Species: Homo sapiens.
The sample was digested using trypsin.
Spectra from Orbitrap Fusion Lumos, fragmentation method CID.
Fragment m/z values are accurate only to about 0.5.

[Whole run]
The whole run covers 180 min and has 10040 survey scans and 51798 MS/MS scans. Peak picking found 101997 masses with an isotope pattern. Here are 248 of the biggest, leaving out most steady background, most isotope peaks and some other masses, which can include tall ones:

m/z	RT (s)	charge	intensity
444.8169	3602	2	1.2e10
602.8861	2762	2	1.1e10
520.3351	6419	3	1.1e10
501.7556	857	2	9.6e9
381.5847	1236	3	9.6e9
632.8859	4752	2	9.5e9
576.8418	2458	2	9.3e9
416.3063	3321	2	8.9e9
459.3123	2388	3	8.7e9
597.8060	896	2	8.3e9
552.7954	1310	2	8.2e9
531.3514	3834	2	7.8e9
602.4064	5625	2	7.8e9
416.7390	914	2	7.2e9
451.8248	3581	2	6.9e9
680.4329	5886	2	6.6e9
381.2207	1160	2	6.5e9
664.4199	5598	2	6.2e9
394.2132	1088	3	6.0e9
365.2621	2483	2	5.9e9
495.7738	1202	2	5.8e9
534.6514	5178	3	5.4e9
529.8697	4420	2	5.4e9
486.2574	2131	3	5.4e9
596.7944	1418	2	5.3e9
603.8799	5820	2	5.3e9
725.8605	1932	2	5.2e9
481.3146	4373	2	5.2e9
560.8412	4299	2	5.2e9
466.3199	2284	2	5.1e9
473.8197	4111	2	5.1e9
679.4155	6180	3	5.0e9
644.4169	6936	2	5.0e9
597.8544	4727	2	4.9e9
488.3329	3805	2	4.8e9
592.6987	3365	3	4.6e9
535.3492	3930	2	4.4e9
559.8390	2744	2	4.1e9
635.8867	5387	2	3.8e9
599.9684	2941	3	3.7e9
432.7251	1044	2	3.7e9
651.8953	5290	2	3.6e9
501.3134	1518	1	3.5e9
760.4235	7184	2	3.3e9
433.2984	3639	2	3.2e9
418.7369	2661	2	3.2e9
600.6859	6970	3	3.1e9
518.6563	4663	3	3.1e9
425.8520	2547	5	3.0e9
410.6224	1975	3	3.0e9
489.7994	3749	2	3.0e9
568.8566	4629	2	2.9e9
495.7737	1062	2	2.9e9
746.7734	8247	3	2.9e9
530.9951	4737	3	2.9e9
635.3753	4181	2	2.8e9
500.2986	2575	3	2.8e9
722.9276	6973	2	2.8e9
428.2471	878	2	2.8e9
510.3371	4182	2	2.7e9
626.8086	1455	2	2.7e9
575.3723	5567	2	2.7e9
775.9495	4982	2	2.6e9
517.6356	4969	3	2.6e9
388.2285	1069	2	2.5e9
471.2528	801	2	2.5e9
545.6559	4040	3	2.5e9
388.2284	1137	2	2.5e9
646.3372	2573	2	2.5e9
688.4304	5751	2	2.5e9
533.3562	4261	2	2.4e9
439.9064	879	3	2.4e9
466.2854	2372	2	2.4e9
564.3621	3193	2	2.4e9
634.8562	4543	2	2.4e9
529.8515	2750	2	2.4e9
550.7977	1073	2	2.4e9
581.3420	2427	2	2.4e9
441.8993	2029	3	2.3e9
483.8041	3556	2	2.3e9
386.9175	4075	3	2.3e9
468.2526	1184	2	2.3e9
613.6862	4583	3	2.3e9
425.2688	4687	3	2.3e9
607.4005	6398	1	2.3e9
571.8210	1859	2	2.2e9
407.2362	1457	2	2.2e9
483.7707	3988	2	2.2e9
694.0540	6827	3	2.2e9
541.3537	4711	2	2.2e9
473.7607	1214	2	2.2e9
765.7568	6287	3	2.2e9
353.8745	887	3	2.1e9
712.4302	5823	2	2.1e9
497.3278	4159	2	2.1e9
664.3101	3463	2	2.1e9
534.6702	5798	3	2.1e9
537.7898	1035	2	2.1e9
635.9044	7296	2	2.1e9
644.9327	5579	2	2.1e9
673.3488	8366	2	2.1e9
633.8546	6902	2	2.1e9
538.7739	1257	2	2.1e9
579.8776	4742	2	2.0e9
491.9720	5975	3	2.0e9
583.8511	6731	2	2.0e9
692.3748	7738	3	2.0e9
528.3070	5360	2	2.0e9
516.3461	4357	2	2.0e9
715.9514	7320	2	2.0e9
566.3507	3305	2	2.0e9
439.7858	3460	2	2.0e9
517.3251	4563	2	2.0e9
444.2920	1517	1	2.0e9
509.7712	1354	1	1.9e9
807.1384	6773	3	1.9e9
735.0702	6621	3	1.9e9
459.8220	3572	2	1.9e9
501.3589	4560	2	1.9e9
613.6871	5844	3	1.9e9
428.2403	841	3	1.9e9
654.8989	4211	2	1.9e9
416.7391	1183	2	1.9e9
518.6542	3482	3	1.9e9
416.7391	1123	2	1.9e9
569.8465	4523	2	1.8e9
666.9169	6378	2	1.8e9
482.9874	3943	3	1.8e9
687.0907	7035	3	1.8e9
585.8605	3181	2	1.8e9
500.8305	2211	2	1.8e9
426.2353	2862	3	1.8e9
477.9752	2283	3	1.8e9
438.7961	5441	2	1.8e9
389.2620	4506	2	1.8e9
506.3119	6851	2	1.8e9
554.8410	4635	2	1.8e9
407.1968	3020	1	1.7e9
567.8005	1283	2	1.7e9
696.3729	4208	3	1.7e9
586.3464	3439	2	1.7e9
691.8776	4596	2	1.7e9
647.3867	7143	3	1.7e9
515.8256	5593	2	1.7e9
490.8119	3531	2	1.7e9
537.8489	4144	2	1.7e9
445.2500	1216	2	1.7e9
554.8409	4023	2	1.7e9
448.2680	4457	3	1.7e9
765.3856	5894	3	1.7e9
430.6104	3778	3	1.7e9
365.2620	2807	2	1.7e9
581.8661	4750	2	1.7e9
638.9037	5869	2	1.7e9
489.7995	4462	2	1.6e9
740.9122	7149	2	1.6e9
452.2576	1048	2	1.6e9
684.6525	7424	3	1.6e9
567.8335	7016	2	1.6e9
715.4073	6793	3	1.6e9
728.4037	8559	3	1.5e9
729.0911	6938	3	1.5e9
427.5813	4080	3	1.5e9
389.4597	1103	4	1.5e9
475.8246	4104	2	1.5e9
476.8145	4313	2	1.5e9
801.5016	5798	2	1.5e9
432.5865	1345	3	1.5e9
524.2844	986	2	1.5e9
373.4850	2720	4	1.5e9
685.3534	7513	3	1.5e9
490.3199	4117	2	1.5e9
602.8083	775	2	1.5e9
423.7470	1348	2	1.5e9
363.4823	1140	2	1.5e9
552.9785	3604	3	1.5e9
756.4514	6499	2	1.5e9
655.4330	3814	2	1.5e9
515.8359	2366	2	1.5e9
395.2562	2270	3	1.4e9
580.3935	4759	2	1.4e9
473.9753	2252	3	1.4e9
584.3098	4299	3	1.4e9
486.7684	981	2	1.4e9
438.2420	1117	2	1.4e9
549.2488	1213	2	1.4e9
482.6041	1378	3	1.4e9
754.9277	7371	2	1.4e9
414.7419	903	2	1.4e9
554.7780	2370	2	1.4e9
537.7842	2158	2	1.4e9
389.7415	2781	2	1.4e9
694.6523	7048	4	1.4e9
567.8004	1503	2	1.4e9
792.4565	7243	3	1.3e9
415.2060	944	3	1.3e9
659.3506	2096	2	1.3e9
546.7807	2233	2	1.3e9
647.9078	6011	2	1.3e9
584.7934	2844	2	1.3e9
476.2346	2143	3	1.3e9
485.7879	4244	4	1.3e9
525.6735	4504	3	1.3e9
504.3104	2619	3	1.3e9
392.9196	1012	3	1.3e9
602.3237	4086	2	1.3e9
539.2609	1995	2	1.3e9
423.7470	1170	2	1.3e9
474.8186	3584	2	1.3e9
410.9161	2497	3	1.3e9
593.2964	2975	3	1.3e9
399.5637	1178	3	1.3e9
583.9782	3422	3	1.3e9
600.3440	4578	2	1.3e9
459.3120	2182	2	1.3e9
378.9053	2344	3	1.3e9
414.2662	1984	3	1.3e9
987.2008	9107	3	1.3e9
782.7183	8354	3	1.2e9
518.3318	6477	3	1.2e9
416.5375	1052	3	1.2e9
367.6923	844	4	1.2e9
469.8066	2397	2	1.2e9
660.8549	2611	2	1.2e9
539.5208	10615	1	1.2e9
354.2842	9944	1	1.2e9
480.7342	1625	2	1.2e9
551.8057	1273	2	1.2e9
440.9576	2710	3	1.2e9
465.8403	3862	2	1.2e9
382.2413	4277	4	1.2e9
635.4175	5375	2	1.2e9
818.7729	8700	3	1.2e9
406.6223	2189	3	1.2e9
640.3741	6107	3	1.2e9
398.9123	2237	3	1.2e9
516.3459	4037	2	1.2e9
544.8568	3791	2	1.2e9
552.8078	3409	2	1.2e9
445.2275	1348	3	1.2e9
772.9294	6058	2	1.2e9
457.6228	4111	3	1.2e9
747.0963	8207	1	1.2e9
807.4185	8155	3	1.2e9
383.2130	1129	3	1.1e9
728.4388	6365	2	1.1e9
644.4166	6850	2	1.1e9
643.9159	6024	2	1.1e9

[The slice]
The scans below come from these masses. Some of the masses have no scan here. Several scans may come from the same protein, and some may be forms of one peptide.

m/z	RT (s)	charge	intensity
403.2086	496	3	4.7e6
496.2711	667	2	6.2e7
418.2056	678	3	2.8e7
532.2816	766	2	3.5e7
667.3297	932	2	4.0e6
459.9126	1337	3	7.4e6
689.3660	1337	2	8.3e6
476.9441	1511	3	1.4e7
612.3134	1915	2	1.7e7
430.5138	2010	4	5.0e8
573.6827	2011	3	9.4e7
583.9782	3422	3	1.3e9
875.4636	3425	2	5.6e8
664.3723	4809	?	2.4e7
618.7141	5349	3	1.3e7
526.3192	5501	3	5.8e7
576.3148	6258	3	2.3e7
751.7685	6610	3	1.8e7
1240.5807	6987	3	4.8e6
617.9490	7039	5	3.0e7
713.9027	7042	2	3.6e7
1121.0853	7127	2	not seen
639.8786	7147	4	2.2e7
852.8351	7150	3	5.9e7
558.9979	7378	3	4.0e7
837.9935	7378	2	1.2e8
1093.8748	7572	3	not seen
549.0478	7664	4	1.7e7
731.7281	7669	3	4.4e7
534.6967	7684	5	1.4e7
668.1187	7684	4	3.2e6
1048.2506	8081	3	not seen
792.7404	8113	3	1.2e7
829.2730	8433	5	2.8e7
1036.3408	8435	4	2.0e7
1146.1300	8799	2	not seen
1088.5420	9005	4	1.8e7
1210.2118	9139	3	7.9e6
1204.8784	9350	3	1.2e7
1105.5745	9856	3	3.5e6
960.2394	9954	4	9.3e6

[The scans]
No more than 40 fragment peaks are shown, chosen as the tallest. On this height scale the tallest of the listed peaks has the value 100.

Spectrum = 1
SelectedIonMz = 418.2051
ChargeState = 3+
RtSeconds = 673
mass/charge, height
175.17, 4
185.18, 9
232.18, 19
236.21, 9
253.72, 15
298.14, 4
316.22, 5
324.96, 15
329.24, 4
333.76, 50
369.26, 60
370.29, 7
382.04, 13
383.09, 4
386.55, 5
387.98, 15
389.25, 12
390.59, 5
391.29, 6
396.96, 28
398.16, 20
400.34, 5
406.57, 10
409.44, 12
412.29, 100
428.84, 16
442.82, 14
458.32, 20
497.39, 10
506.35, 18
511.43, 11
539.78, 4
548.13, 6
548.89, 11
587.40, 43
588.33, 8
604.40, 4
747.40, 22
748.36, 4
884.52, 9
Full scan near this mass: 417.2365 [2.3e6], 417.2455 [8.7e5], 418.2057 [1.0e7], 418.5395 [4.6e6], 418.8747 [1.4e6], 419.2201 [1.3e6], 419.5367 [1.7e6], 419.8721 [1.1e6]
Sequence: (tmt)-VEEC(cam)HHGR
Confidence: confident, 99%
Ion assignments: {"412.29": "prec-18^3+", "369.26": "y3", "333.76": "y5^2+", "587.40": "b3", "747.40": "b4", "458.32": "b2", "232.18": "y2", "506.35": "y4", "253.72": "y4^2+", "442.82": "b5^2+", "389.25": "y6-18^2+", "511.43": "b6^2+", "884.52": "b5", "185.18": "y3^2+", "588.33": "b3 iso1", "370.29": "y3 iso1", "748.36": "b4 iso1", "539.78": "b7^2+", "329.24": "b1", "175.17": "y1"}

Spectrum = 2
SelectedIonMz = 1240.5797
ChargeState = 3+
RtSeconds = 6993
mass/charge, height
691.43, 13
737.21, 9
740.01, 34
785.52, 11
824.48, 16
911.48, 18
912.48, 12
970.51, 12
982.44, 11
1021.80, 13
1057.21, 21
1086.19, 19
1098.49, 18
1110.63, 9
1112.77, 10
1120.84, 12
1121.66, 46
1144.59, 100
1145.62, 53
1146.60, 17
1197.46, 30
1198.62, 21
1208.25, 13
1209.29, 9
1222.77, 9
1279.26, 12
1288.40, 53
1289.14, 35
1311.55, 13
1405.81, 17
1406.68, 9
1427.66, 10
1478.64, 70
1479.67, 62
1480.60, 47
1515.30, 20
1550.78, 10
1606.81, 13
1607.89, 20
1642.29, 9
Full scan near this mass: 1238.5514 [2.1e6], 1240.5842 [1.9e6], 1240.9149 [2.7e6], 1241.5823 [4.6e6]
Sequence: (tmt)-SEGSTPADGLPGEAAEDDLAGAPALSQASSGTC(cam)FPR selected as M+1
Confidence: probable, 85%
Ion assignments: {"1144.59": "b10", "1478.64": "y14", "1479.67": "y14 iso1", "1288.40": "y26^2+", "1145.62": "b10 iso1", "740.01": "y14^2+", "1197.46": "y11", "1057.21": "b20^2+", "1198.62": "y11 iso1", "911.48": "y8", "824.48": "y7", "691.43": "b5", "1021.80": "b19^2+", "1606.81": "y16", "912.48": "y8 iso1", "1279.26": "y26-18^2+", "982.44": "y9", "785.52": "b15^2+", "1427.66": "b13", "1110.63": "y10"}

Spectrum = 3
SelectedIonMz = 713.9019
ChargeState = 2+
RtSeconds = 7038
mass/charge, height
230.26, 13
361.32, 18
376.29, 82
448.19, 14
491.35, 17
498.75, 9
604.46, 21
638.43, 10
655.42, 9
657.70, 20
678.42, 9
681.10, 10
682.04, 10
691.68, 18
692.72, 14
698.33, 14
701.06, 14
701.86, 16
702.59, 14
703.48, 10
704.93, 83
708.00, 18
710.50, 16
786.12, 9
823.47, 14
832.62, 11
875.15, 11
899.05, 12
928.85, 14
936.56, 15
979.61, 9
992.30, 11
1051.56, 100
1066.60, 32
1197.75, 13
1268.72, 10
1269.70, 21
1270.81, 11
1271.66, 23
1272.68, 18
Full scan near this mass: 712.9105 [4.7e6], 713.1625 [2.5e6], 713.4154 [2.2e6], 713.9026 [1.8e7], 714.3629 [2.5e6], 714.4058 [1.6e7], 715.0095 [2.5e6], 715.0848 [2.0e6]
Sequence: (tmt)-MSFDIIDK(tmt)
Confidence: confident, 99%
Ion assignments: {"1051.56": "b7", "704.93": "prec-18^2+", "376.29": "y1", "1066.60": "y7", "604.46": "y3", "361.32": "b1", "491.35": "y2", "710.50": "b4", "936.56": "b6", "823.47": "b5", "448.19": "b2", "832.62": "y5", "979.61": "y6"}

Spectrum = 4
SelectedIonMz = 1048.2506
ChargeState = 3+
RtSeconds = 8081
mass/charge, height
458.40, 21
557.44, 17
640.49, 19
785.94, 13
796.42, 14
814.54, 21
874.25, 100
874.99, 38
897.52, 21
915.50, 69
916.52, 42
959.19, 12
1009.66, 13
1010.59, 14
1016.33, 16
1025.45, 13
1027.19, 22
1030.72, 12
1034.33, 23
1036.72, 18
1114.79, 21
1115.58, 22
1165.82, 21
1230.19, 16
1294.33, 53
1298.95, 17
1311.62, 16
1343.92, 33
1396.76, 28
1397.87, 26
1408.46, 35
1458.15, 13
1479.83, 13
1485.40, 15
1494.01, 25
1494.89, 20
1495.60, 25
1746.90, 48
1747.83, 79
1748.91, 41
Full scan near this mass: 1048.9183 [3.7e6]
Sequence: (tmt)-VEVGSITPLTAVPGLGEMGK(tmt)EETLTR
Confidence: probable, 90%
Ion assignments: {"874.25": "y14^2+", "915.50": "b7", "1746.90": "y14", "916.52": "b7 iso1", "1396.76": "b12", "1397.87": "b12 iso1", "1494.01": "b13", "897.52": "b7-18", "1114.79": "y19^2+", "814.54": "b6", "458.40": "b2 or b7^2+", "1494.89": "b13 iso1", "557.44": "b3", "796.42": "b6-18", "1010.59": "b19-18^2+", "1479.83": "y11", "1009.66": "y17^2+", "959.19": "y16^2+"}

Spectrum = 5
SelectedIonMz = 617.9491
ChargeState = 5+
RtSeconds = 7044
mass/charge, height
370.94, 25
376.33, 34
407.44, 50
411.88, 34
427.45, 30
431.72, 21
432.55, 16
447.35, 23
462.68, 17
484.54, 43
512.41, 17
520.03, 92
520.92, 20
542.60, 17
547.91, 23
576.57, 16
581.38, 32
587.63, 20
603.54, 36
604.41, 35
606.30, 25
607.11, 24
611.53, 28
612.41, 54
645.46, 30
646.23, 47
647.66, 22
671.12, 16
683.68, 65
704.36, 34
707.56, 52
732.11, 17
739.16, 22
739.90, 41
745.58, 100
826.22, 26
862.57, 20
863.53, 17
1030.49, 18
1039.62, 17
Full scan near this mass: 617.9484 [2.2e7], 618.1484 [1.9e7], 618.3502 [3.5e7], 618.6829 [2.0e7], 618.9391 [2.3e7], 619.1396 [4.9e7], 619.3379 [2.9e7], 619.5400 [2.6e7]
Sequence: (tmt)-HLMELNALDK(tmt)QEELTPLGVHLAR
Confidence: confident, 99%
Ion assignments: {"520.03": "b7^2+", "683.68": "y16^3+", "484.54": "b6^2+", "603.54": "y11^2+", "427.45": "b5^2+", "611.53": "b3", "370.94": "b4^2+", "431.72": "y8^2+", "862.57": "y8", "732.11": "y13^2+", "576.57": "b8^2+"}

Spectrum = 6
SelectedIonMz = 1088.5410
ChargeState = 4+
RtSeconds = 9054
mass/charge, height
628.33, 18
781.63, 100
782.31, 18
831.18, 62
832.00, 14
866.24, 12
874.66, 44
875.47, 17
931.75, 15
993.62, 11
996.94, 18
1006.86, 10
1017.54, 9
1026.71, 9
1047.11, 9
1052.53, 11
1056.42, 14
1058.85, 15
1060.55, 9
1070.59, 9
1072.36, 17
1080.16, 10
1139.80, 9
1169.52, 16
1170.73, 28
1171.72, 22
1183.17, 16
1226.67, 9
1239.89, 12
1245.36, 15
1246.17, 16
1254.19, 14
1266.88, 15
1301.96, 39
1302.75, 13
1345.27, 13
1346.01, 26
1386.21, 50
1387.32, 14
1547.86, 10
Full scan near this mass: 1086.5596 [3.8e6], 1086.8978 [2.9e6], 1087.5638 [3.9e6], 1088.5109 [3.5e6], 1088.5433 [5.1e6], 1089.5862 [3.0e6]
Sequence: (tmt)-MVIASC(cam)DYNC(cam)SNEVLSITAMLSVPQ(deam)C(cam)FVRPTEAK(tmt) selected as M+1
Confidence: possible, 50%
Next best: (tmt)-MVIASC(cam)DYNC(cam)SNEVLSITAMLSVPQC(cam)FVRPTEAK(tmt) selected as M+2 - unlikely, 35%
Ion assignments (first sequence): {"1301.96": "b21^2+", "1170.73": "b19-18^2+", "1169.52": "b8", "1183.17": "y19^2+", "1245.36": "b20^2+", "931.75": "y14^2+", "1239.89": "y20^2+", "993.62": "b15^2+", "1139.80": "y18^2+"}

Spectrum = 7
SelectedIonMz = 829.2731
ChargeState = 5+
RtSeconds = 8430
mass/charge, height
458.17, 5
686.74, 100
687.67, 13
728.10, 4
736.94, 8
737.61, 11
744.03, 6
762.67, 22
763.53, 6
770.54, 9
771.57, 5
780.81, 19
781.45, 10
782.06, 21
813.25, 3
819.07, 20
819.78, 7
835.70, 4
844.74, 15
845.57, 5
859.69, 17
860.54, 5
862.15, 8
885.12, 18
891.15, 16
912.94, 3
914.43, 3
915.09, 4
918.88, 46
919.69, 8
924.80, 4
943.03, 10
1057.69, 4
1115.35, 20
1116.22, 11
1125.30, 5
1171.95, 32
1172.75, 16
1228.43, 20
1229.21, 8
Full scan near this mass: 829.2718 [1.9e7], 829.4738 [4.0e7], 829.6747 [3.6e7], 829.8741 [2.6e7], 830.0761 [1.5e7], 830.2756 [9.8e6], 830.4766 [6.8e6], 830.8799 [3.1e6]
Sequence: (tmt)-IVVAGNNEDVSFSRPADLDLIQSTPFK(tmt)PLALK(tmt)
Confidence: probable, 90%
Ion assignments: {"686.74": "y8^2+", "1171.95": "b20^2+", "1228.43": "b21^2+", "1115.35": "b19^2+", "780.81": "y10^2+", "859.69": "b14^2+", "844.74": "y11^2+", "770.54": "y5", "736.94": "y9^2+", "771.57": "y5 iso1", "1057.69": "b18^2+"}

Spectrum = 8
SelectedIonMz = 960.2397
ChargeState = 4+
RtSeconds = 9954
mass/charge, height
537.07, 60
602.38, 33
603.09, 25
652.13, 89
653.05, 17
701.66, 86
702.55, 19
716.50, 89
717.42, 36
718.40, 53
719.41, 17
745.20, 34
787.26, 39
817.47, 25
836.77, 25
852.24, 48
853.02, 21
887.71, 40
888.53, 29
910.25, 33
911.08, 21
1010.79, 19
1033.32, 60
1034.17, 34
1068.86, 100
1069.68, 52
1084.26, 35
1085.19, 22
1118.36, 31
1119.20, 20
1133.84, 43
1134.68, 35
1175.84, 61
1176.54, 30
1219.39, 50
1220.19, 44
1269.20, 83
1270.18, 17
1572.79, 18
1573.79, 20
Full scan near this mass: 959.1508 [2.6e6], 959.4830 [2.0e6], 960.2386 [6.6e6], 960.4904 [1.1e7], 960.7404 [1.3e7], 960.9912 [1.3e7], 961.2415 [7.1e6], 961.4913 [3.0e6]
Sequence: (tmt)-SSLAQPQMMVVSDVADMFVPLLDGFLVNVNESR
Confidence: probable, 90%
Ion assignments: {"1068.86": "y19^2+", "716.50": "b5", "1175.84": "y21^2+", "1033.32": "y18^2+", "718.40": "y6", "1219.39": "y22^2+", "1133.84": "b19^2+", "787.26": "y14^2+", "717.42": "b5 iso1", "1084.26": "b18^2+", "910.25": "y16^2+", "1118.36": "y20^2+", "817.47": "y7", "836.77": "y15^2+", "1573.79": "y14 iso1", "1010.79": "b17^2+", "1572.79": "y14", "719.41": "y6 iso1"}

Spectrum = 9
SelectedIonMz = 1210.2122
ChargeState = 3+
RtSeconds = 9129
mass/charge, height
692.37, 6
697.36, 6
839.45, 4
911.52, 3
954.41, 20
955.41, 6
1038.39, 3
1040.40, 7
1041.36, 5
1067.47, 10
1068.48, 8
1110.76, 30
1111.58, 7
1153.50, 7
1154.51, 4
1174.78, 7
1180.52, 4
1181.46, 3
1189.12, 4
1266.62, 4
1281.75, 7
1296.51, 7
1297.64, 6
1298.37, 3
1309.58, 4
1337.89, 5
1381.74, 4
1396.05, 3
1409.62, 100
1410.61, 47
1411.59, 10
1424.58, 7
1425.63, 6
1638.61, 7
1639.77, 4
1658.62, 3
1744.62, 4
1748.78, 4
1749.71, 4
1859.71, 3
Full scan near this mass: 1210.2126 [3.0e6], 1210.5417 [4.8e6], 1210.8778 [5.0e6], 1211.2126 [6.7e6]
Sequence: (tmt)-LYDC(cam)QEEEIPELEIDVDELLDM(ox)ESDDAR
Confidence: probable, 90%
Ion assignments: {"1409.62": "b9", "1410.61": "b9 iso1", "1110.76": "y19^2+", "954.41": "y8", "1067.47": "y9", "1068.48": "y9 iso1", "1424.58": "y12", "1281.75": "b19^2+", "1638.61": "y14", "1296.51": "b8", "955.41": "y8 iso1", "1297.64": "b8 iso1", "692.37": "y6", "1425.63": "y12 iso1", "1180.52": "y10", "1749.71": "b12 iso1", "1748.78": "b12", "1309.58": "y11", "1639.77": "y14 iso1", "839.45": "y7", "1038.39": "b6", "1181.46": "y10 iso1"}

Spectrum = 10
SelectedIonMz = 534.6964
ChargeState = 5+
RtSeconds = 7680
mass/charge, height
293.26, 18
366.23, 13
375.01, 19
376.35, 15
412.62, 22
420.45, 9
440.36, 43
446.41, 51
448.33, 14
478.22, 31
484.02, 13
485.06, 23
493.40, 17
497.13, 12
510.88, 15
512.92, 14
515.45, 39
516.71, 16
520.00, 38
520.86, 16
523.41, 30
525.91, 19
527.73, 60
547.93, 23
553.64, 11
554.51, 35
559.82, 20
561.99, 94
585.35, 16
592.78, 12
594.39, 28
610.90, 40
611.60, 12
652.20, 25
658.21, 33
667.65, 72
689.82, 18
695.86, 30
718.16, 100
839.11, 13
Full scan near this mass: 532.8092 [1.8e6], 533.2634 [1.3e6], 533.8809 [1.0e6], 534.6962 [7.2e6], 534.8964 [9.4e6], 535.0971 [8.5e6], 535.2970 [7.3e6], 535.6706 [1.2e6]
Sequence: (tmt)-FAHIDGDHLTLLNVYHAFK(tmt)
Confidence: confident, 99%
Ion assignments: {"718.16": "y10^2+", "561.99": "b8^2+", "667.65": "y9^2+", "446.41": "b10^3+", "610.90": "y8^2+", "554.51": "y7^2+", "658.21": "y15^3+", "523.41": "y2", "695.86": "y16^3+", "594.39": "y3", "559.82": "b13^3+", "293.26": "b3^2+", "493.40": "b7^2+", "585.35": "b3", "376.35": "y1", "448.33": "b2", "366.23": "y4^2+", "839.11": "b13^2+"}

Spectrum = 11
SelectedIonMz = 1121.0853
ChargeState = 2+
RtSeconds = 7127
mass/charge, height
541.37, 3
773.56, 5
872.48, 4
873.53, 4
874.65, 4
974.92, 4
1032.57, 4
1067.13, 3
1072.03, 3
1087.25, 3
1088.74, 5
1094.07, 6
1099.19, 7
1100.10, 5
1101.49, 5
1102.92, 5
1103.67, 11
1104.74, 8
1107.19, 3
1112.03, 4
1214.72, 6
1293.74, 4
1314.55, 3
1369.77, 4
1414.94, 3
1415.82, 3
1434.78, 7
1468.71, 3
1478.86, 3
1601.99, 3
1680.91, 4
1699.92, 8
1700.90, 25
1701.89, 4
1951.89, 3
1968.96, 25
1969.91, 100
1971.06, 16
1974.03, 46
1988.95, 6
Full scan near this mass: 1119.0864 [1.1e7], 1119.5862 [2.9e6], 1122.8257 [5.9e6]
Sequence: (tmt)-ISASNAVC(cam)APLTWVPGDPR selected as M+1
Confidence: probable, 85%
Ion assignments: {"1968.96": "b17", "1103.67": "b9", "1104.74": "b9 iso1", "1699.92": "b14", "773.56": "b6", "1032.57": "b8", "872.48": "b7", "1415.82": "b12 iso1", "541.37": "y5", "1414.94": "b12", "1951.89": "b17-17"}

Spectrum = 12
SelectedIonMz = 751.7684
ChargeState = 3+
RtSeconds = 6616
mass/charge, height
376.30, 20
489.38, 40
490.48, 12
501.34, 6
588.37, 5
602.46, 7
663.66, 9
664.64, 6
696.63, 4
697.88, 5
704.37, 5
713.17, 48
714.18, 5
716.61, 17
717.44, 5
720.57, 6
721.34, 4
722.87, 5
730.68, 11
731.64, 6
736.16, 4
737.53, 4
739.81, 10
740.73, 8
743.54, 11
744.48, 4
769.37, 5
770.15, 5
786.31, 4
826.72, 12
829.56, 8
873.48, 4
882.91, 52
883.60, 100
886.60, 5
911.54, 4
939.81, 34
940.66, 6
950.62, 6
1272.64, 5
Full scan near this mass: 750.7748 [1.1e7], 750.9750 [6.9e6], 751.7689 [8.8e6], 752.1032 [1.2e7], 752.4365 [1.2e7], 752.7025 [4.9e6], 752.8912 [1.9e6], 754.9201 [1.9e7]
Sequence: (tmt)-SPSSPQQQQQVLNILK(tmt)
Confidence: confident, 99%
Ion assignments: {"882.91": "b14^2+", "713.17": "b11^2+", "489.38": "y2", "939.81": "b15^2+", "376.30": "y1", "716.61": "y4", "826.72": "b13^2+", "490.48": "y2 iso1", "663.66": "b10^2+", "829.56": "y5", "602.46": "y3", "501.34": "b3", "769.37": "b12^2+", "588.37": "b4", "717.44": "y4 iso1"}

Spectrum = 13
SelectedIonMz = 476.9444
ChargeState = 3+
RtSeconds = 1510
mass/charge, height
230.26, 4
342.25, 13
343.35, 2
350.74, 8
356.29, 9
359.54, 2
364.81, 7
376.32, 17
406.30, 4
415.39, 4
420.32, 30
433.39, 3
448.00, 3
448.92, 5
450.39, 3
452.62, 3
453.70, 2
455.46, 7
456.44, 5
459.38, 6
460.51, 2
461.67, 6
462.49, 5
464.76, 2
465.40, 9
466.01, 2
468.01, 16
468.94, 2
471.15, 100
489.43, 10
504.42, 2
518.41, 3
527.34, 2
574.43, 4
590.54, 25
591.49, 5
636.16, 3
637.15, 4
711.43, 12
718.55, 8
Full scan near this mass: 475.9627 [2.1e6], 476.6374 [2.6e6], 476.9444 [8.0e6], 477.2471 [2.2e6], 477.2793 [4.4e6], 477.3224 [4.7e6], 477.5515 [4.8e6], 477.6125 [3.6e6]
Sequence: (tmt)-ENTHQTLK(tmt)
Confidence: confident, 99%
Ion assignments: {"420.32": "b5^2+", "590.54": "y3", "376.32": "y1", "711.43": "b4", "489.43": "y2", "356.29": "b4^2+", "350.74": "y4-18^2+", "718.55": "y4", "591.49": "y3 iso1", "574.43": "b3"}

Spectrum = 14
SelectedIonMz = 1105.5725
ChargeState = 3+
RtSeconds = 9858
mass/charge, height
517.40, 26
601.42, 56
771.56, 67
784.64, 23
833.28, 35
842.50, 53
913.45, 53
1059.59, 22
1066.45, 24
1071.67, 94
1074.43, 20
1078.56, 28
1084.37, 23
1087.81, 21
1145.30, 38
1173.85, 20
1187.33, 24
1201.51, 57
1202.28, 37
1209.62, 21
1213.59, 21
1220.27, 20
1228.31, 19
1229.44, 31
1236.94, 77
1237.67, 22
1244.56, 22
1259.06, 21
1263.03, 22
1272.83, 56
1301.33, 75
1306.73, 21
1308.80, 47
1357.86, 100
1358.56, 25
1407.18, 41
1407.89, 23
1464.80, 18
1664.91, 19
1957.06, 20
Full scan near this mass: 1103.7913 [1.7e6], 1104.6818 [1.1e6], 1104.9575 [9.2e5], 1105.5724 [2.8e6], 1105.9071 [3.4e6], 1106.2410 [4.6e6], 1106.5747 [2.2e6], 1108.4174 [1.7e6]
Sequence: (tmt)-ASEPGLAQLLVDQIYENAM(ox)IAAGLVDDPR
Confidence: probable, 90%
Ion assignments: {"1357.86": "b24^2+", "1071.67": "b18^2+", "1236.94": "b21^2+", "1301.33": "b23^2+", "771.56": "y7", "1201.51": "b20^2+", "601.42": "y5", "1272.83": "b22^2+", "842.50": "y8", "913.45": "y9", "1308.80": "b11", "1407.18": "b25^2+", "1145.30": "b19^2+", "833.28": "b14^2+", "1078.56": "b9-18", "517.40": "b3", "1358.56": "y13", "784.64": "b6", "1244.56": "y12", "1209.62": "b10", "1173.85": "y11", "1957.06": "b16", "1228.31": "b21-18^2+", "1664.91": "b14"}

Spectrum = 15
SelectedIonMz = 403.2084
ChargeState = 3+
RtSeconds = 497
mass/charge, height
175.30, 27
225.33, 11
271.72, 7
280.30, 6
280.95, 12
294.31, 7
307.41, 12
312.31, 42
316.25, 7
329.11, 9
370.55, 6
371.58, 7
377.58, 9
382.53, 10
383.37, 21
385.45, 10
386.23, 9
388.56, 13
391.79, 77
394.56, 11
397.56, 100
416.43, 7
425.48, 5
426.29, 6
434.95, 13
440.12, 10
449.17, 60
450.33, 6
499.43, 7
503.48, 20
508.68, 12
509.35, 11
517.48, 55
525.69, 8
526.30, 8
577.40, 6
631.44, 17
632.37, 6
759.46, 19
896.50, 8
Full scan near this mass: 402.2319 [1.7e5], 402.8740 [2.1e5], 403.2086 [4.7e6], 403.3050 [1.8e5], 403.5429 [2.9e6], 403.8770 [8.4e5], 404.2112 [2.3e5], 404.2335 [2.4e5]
Sequence: (tmt)-EGTNQHHR
Confidence: confident, 99%
Ion assignments: {"397.56": "prec-18^3+", "449.17": "y3 or b6^2+", "517.48": "b3 or b7^2+", "312.31": "y2", "175.30": "y1", "759.46": "b5", "631.44": "b4", "307.41": "b4-18^2+", "225.33": "y3^2+", "440.12": "b6-18^2+", "896.50": "b6", "316.25": "b4^2+", "294.31": "y2-18", "416.43": "b2", "371.58": "b5-18^2+", "499.43": "b3-18", "280.30": "y4-18^2+", "632.37": "b4 iso1", "577.40": "y4", "425.48": "y7^2+"}

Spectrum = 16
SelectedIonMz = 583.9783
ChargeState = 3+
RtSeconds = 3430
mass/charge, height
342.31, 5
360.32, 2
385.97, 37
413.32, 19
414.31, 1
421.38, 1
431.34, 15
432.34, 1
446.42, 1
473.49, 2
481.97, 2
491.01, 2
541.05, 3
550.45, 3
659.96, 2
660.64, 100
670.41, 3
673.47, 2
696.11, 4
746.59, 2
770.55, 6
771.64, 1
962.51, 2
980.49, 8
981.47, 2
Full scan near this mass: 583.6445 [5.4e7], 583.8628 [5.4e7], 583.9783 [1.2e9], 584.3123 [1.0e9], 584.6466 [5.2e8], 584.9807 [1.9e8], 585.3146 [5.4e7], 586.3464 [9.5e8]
Sequence: (ac)-SETAPAAPAAAPPAEK(tmt)
Confidence: probable, 90%
Ion assignments: {"660.64": "y12^2+", "385.97": "y5^2+", "413.32": "b4-18", "431.34": "b4", "980.49": "b11", "770.55": "y5", "342.31": "b3-18", "696.11": "y13^2+", "670.41": "b7", "541.05": "y9^2+", "481.97": "b11-18^2+", "673.47": "y4", "962.51": "b11-18", "746.59": "y14^2+", "981.47": "b11 iso1", "414.31": "b4-18 iso1", "432.34": "b4 iso1", "771.64": "y5 iso1"}

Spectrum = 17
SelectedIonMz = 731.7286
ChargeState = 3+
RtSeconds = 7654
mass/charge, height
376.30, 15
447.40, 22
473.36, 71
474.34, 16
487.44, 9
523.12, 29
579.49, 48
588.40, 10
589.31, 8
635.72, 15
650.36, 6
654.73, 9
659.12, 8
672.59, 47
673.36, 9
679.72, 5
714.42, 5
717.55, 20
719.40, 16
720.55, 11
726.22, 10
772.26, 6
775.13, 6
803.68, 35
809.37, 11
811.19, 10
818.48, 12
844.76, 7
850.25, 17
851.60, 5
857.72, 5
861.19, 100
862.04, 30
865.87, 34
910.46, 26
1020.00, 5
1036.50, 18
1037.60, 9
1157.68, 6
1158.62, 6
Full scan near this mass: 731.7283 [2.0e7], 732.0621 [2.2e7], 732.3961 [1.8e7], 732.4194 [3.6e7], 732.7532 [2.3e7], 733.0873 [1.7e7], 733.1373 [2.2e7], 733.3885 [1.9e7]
Sequence: (tmt)-RMNTLQAIWMMDPK(tmt)
Confidence: confident, 99%
Ion assignments: {"861.19": "b12^2+", "473.36": "y2", "579.49": "b8^2+", "672.59": "b9^2+", "803.68": "b11^2+", "523.12": "b7^2+", "1036.50": "y6", "474.34": "y2 iso1", "719.40": "y4", "376.30": "y1", "588.40": "y3", "487.44": "b6^2+", "1037.60": "y6 iso1", "1157.68": "b8", "714.42": "b4-18"}

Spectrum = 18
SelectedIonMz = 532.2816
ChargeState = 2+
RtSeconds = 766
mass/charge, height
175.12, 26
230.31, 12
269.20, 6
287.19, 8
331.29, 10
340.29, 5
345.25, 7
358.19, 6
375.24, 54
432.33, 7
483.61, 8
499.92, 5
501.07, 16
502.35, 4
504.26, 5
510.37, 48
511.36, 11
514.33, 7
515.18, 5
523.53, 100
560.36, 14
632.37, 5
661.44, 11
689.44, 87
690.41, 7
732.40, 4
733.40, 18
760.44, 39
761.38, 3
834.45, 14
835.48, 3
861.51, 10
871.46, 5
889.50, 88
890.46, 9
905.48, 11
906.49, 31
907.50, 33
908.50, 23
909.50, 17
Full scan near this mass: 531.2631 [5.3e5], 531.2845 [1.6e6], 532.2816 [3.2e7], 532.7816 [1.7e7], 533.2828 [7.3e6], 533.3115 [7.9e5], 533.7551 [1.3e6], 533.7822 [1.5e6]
Sequence: (tmt)-TTQEAER
Confidence: confident, 99%
Ion assignments: {"523.53": "prec-18^2+", "889.50": "b6", "689.44": "b4", "375.24": "y3", "760.44": "b5", "175.12": "y1", "733.40": "y6", "560.36": "b3", "661.44": "a4", "861.51": "a6", "331.29": "b1", "890.46": "b6 iso1", "287.19": "y2-17", "690.41": "b4 iso1", "432.33": "b2", "871.46": "b6-18", "504.26": "y4", "632.37": "y5", "732.40": "a5", "761.38": "b5 iso1"}

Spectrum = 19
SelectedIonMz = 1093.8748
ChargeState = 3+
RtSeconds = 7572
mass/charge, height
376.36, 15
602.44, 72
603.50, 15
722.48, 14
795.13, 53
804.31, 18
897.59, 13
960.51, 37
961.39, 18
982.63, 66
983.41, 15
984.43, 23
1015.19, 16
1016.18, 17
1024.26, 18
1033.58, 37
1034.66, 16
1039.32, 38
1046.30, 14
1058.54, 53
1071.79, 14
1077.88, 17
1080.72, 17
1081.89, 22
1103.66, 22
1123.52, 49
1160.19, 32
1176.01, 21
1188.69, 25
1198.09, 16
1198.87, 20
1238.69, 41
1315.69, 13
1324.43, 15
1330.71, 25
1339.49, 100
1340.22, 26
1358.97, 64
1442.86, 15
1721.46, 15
Sequence: (tmt)-SREEIEEEAN(deam)GDIFDIEIGVSDPEK(tmt)
Confidence: possible, 40%
Ion assignments: {"1339.49": "y22^2+ or b22^2+", "602.44": "y3 or b3", "982.63": "b15^2+ or y24-18^3+", "795.13": "b12^2+", "1238.69": "b20^2+", "1039.32": "b16^2+", "960.51": "y7", "1330.71": "b22-18^2+ or y22-18^2+", "961.39": "y7 iso1", "804.31": "y5", "1016.18": "y17-18^2+", "1080.72": "y18-18^2+", "376.36": "y1", "1315.69": "y10"}

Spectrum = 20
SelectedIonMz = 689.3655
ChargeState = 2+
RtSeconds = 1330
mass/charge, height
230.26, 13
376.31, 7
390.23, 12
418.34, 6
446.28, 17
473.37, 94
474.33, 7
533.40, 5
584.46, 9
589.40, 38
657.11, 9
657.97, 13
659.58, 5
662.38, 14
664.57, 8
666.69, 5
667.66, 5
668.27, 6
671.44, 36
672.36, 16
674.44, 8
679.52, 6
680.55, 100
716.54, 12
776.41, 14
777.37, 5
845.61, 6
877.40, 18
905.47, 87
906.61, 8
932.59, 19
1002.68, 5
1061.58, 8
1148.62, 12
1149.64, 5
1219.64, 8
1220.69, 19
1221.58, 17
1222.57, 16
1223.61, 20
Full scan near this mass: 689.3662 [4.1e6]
Sequence: (tmt)-SESENEPK(tmt)
Confidence: confident, 99%
Ion assignments: {"680.55": "prec-18^2+", "473.37": "y2", "905.47": "b6", "932.59": "y6", "446.28": "b2", "662.38": "b4", "776.41": "b5", "716.54": "y4", "584.46": "y3-18", "906.61": "b6 iso1", "1061.58": "y7", "376.31": "y1", "474.33": "y2 iso1", "418.34": "a2", "845.61": "y5", "777.37": "b5 iso1", "533.40": "b3", "1002.68": "b7"}

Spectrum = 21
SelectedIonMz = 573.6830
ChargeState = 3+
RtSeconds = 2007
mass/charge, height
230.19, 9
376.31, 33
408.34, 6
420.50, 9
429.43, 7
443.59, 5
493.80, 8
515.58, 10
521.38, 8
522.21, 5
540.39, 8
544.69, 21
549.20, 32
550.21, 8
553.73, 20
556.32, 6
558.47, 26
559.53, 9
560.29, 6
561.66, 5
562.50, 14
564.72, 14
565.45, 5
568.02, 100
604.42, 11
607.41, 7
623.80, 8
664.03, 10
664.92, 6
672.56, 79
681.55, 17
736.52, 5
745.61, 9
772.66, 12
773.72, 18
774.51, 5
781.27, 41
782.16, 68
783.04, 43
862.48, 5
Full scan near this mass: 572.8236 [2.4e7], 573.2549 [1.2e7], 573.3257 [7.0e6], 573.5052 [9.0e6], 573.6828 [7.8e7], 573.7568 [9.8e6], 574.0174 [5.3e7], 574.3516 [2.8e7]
Sequence: (tmt)-K(tmt)NREELDK(tmt)
Confidence: probable, 95%
Ion assignments: {"568.02": "prec-18^3+", "672.56": "b7^2+", "376.31": "y1", "558.47": "b5^2+", "604.42": "y3", "493.80": "b4^2+", "429.43": "b3^2+", "862.48": "y5"}

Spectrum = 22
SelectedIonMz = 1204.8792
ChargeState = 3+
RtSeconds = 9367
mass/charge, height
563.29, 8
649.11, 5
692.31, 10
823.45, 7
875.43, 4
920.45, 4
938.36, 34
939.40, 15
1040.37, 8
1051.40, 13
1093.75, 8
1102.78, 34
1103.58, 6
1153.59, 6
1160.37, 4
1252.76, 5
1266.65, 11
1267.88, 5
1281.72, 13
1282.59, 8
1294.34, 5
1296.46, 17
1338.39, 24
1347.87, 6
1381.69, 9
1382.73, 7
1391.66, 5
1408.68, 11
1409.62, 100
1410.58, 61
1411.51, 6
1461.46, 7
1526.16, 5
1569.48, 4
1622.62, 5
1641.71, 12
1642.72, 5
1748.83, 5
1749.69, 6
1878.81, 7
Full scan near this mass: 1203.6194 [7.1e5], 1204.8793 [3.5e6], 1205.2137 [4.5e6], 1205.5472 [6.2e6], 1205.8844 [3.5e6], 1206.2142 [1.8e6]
Relative to scan 9, this peptide measures about 16.00 Da lighter. The peaks in common include scan 9's b8, b9, b12, b19^2+ and y6. Shifted by that mass: scan 9's y7 to 823.45, y8 to 938.36, y9 to 1051.40, y12 to 1408.68, y14 to 1622.62.
Sequence: (tmt)-LYDC(cam)QEEEIPELEIDVDELLDMESDDAR
Confidence: probable, 90%
Ion assignments: {"1409.62": "b9", "1410.58": "b9 iso1", "1102.78": "y19^2+", "938.36": "y8", "1338.39": "b20^2+", "1296.46": "b8", "939.40": "y8 iso1", "1051.40": "y9", "1281.72": "b19^2+", "1408.68": "y12", "692.31": "y6", "1381.69": "a9", "563.29": "y5", "823.45": "y7", "1461.46": "b22^2+", "1622.62": "y14", "1748.83": "b12", "920.45": "y8-18", "1569.48": "b24^2+"}

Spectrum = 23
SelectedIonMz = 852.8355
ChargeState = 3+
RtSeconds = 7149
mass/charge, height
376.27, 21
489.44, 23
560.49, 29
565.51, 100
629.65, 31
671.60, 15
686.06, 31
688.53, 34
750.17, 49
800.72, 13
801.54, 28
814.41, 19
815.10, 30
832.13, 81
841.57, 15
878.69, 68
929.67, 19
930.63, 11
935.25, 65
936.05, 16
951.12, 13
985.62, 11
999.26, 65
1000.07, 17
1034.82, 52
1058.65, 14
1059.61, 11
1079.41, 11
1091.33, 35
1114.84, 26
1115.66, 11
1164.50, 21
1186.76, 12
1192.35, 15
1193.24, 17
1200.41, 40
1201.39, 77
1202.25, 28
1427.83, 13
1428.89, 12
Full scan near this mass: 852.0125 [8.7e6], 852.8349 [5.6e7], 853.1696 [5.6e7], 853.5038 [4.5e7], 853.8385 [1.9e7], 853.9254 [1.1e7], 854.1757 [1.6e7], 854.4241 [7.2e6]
Sequence: (tmt)-VAQEK(tmt)DQLQEQLQALK(tmt)
Confidence: confident, 99%
Ion assignments: {"565.51": "b6^2+", "878.69": "b11^2+", "999.26": "b13^2+", "935.25": "b12^2+", "1034.82": "b14^2+", "750.17": "b9^2+", "1091.33": "b15^2+", "688.53": "y4", "686.06": "b8^2+", "629.65": "b7^2+", "560.49": "y3", "801.54": "y5", "1114.84": "y15^2+", "489.44": "y2", "376.27": "y1", "929.67": "y6", "814.41": "b10^2+", "1058.65": "y7", "1427.83": "y10", "1186.76": "y8", "1428.89": "y10 iso1", "1059.61": "y7 iso1", "930.63": "y6 iso1", "1079.41": "y14^2+"}

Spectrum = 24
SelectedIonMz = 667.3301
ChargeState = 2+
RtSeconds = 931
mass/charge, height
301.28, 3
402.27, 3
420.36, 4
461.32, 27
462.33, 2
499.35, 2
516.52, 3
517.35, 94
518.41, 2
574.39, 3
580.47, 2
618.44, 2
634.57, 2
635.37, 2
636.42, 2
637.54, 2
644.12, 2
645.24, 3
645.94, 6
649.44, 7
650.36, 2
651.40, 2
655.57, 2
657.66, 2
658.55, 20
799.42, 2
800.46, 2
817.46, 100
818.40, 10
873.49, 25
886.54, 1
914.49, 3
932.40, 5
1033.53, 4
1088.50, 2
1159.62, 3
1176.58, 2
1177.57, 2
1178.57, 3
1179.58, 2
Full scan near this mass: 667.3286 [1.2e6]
Sequence: (tmt)-ATN(deam)GPSDSQAR
Confidence: confident, 99%
Ion assignments: {"817.46": "y8", "517.35": "b3", "461.32": "y4", "873.49": "b7", "658.55": "prec-18^2+", "818.40": "y8 iso1", "932.40": "y9", "1033.53": "y10", "574.39": "b4", "402.27": "b2", "914.49": "y9-18", "1159.62": "b10", "301.28": "b1", "518.41": "b3 iso1", "1088.50": "b9", "462.33": "y4 iso1", "499.35": "b3-18", "799.42": "y8-18"}

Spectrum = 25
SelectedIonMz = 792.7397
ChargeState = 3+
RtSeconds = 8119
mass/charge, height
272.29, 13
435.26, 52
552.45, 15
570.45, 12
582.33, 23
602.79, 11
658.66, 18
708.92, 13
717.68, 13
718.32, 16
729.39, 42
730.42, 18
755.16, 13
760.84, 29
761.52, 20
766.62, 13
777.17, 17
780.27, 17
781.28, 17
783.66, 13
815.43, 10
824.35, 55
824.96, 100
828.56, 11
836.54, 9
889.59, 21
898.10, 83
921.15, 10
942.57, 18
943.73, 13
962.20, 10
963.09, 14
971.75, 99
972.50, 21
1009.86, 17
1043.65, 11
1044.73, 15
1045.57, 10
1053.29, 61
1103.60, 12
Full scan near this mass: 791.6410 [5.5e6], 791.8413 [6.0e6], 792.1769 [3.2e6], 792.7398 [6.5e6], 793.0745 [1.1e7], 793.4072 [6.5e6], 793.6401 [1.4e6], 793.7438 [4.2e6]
Sequence: (tmt)-QLVTSMDVTETNVFFYPR
Confidence: confident, 99%
Ion assignments: {"971.75": "b15^2+", "898.10": "b14^2+", "1053.29": "b16^2+", "824.35": "b13^2+", "435.26": "y3", "729.39": "y5", "582.33": "y4", "889.59": "b6", "730.42": "y5 iso1", "942.57": "y7", "552.45": "b3-18 or b8^2+", "272.29": "y2", "943.73": "y7 iso1", "708.92": "b11-18^2+", "570.45": "b3", "1103.60": "b8", "602.79": "b9^2+", "1043.65": "y8", "828.56": "y6", "815.43": "b13-18^2+"}

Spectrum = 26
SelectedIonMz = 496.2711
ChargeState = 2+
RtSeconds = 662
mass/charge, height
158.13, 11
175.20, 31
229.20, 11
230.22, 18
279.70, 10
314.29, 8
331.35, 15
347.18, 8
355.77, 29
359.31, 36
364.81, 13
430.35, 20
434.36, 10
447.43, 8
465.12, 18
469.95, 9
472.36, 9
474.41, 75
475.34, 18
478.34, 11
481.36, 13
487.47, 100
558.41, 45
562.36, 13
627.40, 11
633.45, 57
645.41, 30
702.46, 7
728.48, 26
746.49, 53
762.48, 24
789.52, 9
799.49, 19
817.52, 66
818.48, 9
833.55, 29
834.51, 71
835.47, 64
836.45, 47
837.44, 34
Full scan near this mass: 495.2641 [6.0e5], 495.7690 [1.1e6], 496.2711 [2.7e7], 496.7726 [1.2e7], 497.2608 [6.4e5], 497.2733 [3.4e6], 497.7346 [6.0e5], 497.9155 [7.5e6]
Sequence: (tmt)-EAQSTAR
Confidence: confident, 99%
Ion assignments: {"487.47": "prec-18^2+", "817.52": "b6", "633.45": "y6", "746.49": "b5", "558.41": "b3", "359.31": "b1", "175.20": "y1", "645.41": "b4", "728.48": "b5-18", "430.35": "b2", "799.49": "b6-18", "331.35": "a1", "562.36": "y5", "158.13": "y1-17", "229.20": "y2-17", "627.40": "b4-18", "434.36": "y4", "818.48": "b6 iso1", "789.52": "a6", "347.18": "y3"}

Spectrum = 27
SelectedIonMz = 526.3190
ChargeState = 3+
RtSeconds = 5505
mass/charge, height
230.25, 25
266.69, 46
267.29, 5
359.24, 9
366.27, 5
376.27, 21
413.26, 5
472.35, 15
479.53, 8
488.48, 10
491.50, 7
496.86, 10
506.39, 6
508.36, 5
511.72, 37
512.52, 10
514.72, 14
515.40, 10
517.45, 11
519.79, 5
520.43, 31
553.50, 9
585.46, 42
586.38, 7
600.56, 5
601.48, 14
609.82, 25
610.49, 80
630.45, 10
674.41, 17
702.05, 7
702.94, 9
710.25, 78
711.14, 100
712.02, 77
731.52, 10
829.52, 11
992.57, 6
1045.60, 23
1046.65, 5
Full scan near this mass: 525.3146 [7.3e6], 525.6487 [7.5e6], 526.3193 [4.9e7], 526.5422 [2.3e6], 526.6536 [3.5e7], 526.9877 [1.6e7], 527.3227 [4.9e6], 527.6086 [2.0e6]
Sequence: (tmt)-EILPFTDRK(tmt)
Confidence: confident, 99%
Ion assignments: {"266.69": "y2^2+", "585.46": "b3", "520.43": "prec-18^3+", "609.82": "y8^2+", "1045.60": "b7", "376.27": "y1", "472.35": "b2", "601.48": "b8^2+", "829.52": "b5", "496.86": "y6^2+", "630.45": "y3-17", "515.40": "y2-17", "553.50": "y7^2+", "359.24": "b1", "586.38": "b3 iso1", "992.57": "y6", "1046.65": "b7 iso1"}

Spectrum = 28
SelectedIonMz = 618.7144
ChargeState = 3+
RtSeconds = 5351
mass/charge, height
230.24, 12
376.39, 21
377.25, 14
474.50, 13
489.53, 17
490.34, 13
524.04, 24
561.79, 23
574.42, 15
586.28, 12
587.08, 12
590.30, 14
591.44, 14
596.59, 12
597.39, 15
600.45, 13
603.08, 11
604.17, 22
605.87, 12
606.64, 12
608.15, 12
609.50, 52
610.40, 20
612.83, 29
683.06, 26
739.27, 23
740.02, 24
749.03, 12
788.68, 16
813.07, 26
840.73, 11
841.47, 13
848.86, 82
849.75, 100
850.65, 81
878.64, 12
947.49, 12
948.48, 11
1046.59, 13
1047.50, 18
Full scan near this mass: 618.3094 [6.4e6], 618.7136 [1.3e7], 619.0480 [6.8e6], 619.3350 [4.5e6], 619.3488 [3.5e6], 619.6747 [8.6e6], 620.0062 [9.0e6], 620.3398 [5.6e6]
Sequence: (tmt)-FIEIGSGTSK(tmt)K(tmt)
Confidence: probable, 95%
Ion assignments: {"609.50": "y8-18^2+", "612.83": "prec-18^3+", "683.06": "y9^2+", "561.79": "y7^2+ or b9^2+", "376.39": "y1"}

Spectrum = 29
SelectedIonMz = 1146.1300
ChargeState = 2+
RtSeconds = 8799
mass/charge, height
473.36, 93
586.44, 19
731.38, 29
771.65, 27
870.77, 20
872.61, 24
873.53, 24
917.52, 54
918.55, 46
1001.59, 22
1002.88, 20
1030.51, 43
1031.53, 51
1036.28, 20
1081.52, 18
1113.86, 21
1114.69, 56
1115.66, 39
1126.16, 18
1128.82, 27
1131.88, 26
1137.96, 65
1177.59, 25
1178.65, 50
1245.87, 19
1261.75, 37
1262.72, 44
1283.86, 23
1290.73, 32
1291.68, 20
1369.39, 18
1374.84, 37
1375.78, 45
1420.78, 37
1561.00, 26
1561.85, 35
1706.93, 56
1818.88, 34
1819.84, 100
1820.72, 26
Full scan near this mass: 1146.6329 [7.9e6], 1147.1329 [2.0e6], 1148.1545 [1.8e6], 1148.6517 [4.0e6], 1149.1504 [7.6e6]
Sequence: (tmt)-C(cam)NNLWLFLETGQLPK(tmt)
Confidence: confident, 99%
Ion assignments: {"473.36": "y2", "1137.96": "prec-17^2+", "1114.69": "y8", "917.52": "b5", "1030.51": "b6", "1115.66": "y8 iso1", "1261.75": "y9", "1374.84": "y10", "1818.88": "b13", "1290.73": "b8", "731.38": "b4", "771.65": "y5", "1561.00": "y11", "1177.59": "b7", "872.61": "y6", "1001.59": "y7", "1291.68": "b8 iso1", "586.44": "y3"}

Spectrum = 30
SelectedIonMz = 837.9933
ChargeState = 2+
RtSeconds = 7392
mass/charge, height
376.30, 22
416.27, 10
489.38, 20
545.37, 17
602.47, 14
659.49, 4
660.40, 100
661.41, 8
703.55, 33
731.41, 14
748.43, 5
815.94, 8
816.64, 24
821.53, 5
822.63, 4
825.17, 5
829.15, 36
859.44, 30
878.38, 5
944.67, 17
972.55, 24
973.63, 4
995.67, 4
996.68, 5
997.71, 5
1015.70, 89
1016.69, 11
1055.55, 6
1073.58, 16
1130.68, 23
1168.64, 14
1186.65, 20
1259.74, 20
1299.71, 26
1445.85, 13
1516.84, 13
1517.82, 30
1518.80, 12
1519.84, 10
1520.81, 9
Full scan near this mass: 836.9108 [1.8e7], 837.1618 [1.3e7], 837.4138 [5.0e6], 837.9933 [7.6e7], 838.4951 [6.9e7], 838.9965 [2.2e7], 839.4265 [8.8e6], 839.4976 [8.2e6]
Sequence: (tmt)-WEDAQITLLK(tmt)
Confidence: confident, 99%
Ion assignments: {"660.40": "b3", "1015.70": "y7", "829.15": "prec-18^2+", "703.55": "y4", "859.44": "b5", "1299.71": "b9", "972.55": "b6", "816.64": "y5", "1130.68": "y8", "376.30": "y1", "489.38": "y2", "1186.65": "b8", "1259.74": "y9", "545.37": "b2", "944.67": "y6", "1073.58": "b7", "731.41": "b4", "1168.64": "b8-18", "602.47": "y3", "1016.69": "y7 iso1", "416.27": "b1", "661.41": "b3 iso1", "1055.55": "b7-18", "973.63": "b6 iso1"}

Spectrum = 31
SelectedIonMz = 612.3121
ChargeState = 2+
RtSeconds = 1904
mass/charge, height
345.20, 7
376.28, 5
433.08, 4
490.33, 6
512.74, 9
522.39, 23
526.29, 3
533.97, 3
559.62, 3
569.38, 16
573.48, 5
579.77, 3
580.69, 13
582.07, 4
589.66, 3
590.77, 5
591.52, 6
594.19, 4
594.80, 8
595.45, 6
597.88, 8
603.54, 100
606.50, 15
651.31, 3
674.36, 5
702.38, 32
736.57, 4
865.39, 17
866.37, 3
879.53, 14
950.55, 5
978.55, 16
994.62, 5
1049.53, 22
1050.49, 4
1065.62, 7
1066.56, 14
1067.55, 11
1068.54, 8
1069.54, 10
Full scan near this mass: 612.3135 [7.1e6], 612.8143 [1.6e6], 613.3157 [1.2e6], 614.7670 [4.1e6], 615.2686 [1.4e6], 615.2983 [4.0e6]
Sequence: (tmt)-DNNEYIAR
Confidence: confident, 99%
Ion assignments: {"603.54": "prec-18^2+", "702.38": "b4", "522.39": "y4", "1049.53": "b7", "865.39": "b5", "978.55": "b6", "879.53": "y7", "345.20": "b1", "573.48": "b3", "950.55": "a6", "674.36": "a4", "1050.49": "b7 iso1", "866.37": "b5 iso1", "651.31": "y5"}

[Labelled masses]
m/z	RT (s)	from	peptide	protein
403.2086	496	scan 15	(tmt)-EGTNQHHR	ASMTL
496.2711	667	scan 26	(tmt)-EAQSTAR	NUMA1
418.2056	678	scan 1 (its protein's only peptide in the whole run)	(tmt)-VEEC(cam)HHGR	ITPRID2 (rests on one peptide)
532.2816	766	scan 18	(tmt)-TTQEAER	PPHLN1
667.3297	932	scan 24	(tmt)-ATN(deam)GPSDSQAR	KIAA1671
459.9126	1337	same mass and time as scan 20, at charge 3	(tmt)-SESENEPK(tmt)	CDCA2
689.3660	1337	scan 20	(tmt)-SESENEPK(tmt)	CDCA2
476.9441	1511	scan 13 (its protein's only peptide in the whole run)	(tmt)-ENTHQTLK(tmt)	CHCHD3 (rests on one peptide)
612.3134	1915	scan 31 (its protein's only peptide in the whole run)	(tmt)-DNNEYIAR	RNF145 (rests on one peptide)
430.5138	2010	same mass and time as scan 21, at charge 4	(tmt)-K(tmt)NREELDK(tmt)	KRT18 (or a close relative)
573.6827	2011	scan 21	(tmt)-K(tmt)NREELDK(tmt)	KRT18 (or a close relative)
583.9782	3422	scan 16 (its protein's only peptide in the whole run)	(ac)-SETAPAAPAAAPPAEK(tmt)	H1-2 (rests on one peptide)
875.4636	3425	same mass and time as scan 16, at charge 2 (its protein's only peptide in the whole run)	(ac)-SETAPAAPAAAPPAEK(tmt)	H1-2 (rests on one peptide)
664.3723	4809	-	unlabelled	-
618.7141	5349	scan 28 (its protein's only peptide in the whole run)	(tmt)-FIEIGSGTSK(tmt)K(tmt)	TARBP2 (rests on one peptide)
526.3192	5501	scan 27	(tmt)-EILPFTDRK(tmt)	GTF3C4
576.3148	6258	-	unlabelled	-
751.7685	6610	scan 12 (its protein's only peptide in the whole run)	(tmt)-SPSSPQQQQQVLNILK(tmt)	CREBBP (rests on one peptide)
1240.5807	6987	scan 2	(tmt)-SEGSTPADGLPGEAAEDDLAGAPALSQASSGTC(cam)FPR selected as M+1	SUGP2
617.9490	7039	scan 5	(tmt)-HLMELNALDK(tmt)QEELTPLGVHLAR	DHX36
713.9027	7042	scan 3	(tmt)-MSFDIIDK(tmt)	SUGP2
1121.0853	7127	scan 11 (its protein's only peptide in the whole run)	(tmt)-ISASNAVC(cam)APLTWVPGDPR selected as M+1	MED4 (rests on one peptide)
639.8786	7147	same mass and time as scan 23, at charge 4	(tmt)-VAQEK(tmt)DQLQEQLQALK(tmt)	NUMA1
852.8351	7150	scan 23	(tmt)-VAQEK(tmt)DQLQEQLQALK(tmt)	NUMA1
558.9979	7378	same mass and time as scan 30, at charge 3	(tmt)-WEDAQITLLK(tmt)	SNX2
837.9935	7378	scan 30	(tmt)-WEDAQITLLK(tmt)	SNX2
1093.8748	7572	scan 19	(tmt)-SREEIEEEAN(deam)GDIFDIEIGVSDPEK(tmt) (only a guess)	SNX2, if the peptide is right
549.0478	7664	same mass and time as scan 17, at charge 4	(tmt)-RMNTLQAIWMMDPK(tmt)	TRAP1
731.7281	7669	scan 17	(tmt)-RMNTLQAIWMMDPK(tmt)	TRAP1
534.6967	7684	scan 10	(tmt)-FAHIDGDHLTLLNVYHAFK(tmt)	DHX15
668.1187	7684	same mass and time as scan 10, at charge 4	(tmt)-FAHIDGDHLTLLNVYHAFK(tmt)	DHX15
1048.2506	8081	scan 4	(tmt)-VEVGSITPLTAVPGLGEMGK(tmt)EETLTR	KIAA1671
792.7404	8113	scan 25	(tmt)-QLVTSMDVTETNVFFYPR	SEC24C
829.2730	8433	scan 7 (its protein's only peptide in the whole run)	(tmt)-IVVAGNNEDVSFSRPADLDLIQSTPFK(tmt)PLALK(tmt)	MFF (rests on one peptide)
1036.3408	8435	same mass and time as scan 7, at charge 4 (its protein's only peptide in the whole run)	(tmt)-IVVAGNNEDVSFSRPADLDLIQSTPFK(tmt)PLALK(tmt)	MFF (rests on one peptide)
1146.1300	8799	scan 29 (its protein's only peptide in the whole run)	(tmt)-C(cam)NNLWLFLETGQLPK(tmt)	TMEM141 (rests on one peptide)
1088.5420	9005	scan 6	(tmt)-MVIASC(cam)DYNC(cam)SNEVLSITAMLSVPQ(deam)C(cam)FVRPTEAK(tmt) selected as M+1 (only a guess)	DHX15, if the peptide is right
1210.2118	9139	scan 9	(tmt)-LYDC(cam)QEEEIPELEIDVDELLDM(ox)ESDDAR	PPP1R14B
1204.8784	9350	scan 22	(tmt)-LYDC(cam)QEEEIPELEIDVDELLDMESDDAR	PPP1R14B
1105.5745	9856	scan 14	(tmt)-ASEPGLAQLLVDQIYENAM(ox)IAAGLVDDPR	TRAP1
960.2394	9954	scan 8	(tmt)-SSLAQPQMMVVSDVADMFVPLLDGFLVNVNESR	SEC24C

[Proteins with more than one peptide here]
- Scans 2 and 3: 2 peptides of SURP and G-patch domain-containing protein 2 (SUGP2, Q8IX01). These scans cover residues 314-321 and 915-950 of its 1082 residues.
- Scans 4 and 24: 2 peptides of Uncharacterized protein KIAA1671 (KIAA1671, Q9BY89). These scans cover residues 5-30 and 890-900 of its 1806 residues.
- Scans 8 and 25: 2 peptides of Protein transport protein Sec24C (SEC24C, P53992). These scans cover residues 563-595 and 933-950 of its 1094 residues.
- Scans 14 and 17: 2 peptides of Heat shock protein 75 kDa, mitochondrial (TRAP1, Q12931). These scans cover residues 291-304 and 659-687 of its 704 residues.
- Scans 23 and 26: 2 peptides of Nuclear mitotic apparatus protein 1 (NUMA1, Q14980). These scans cover residues 693-708 and 1497-1503 of its 2115 residues.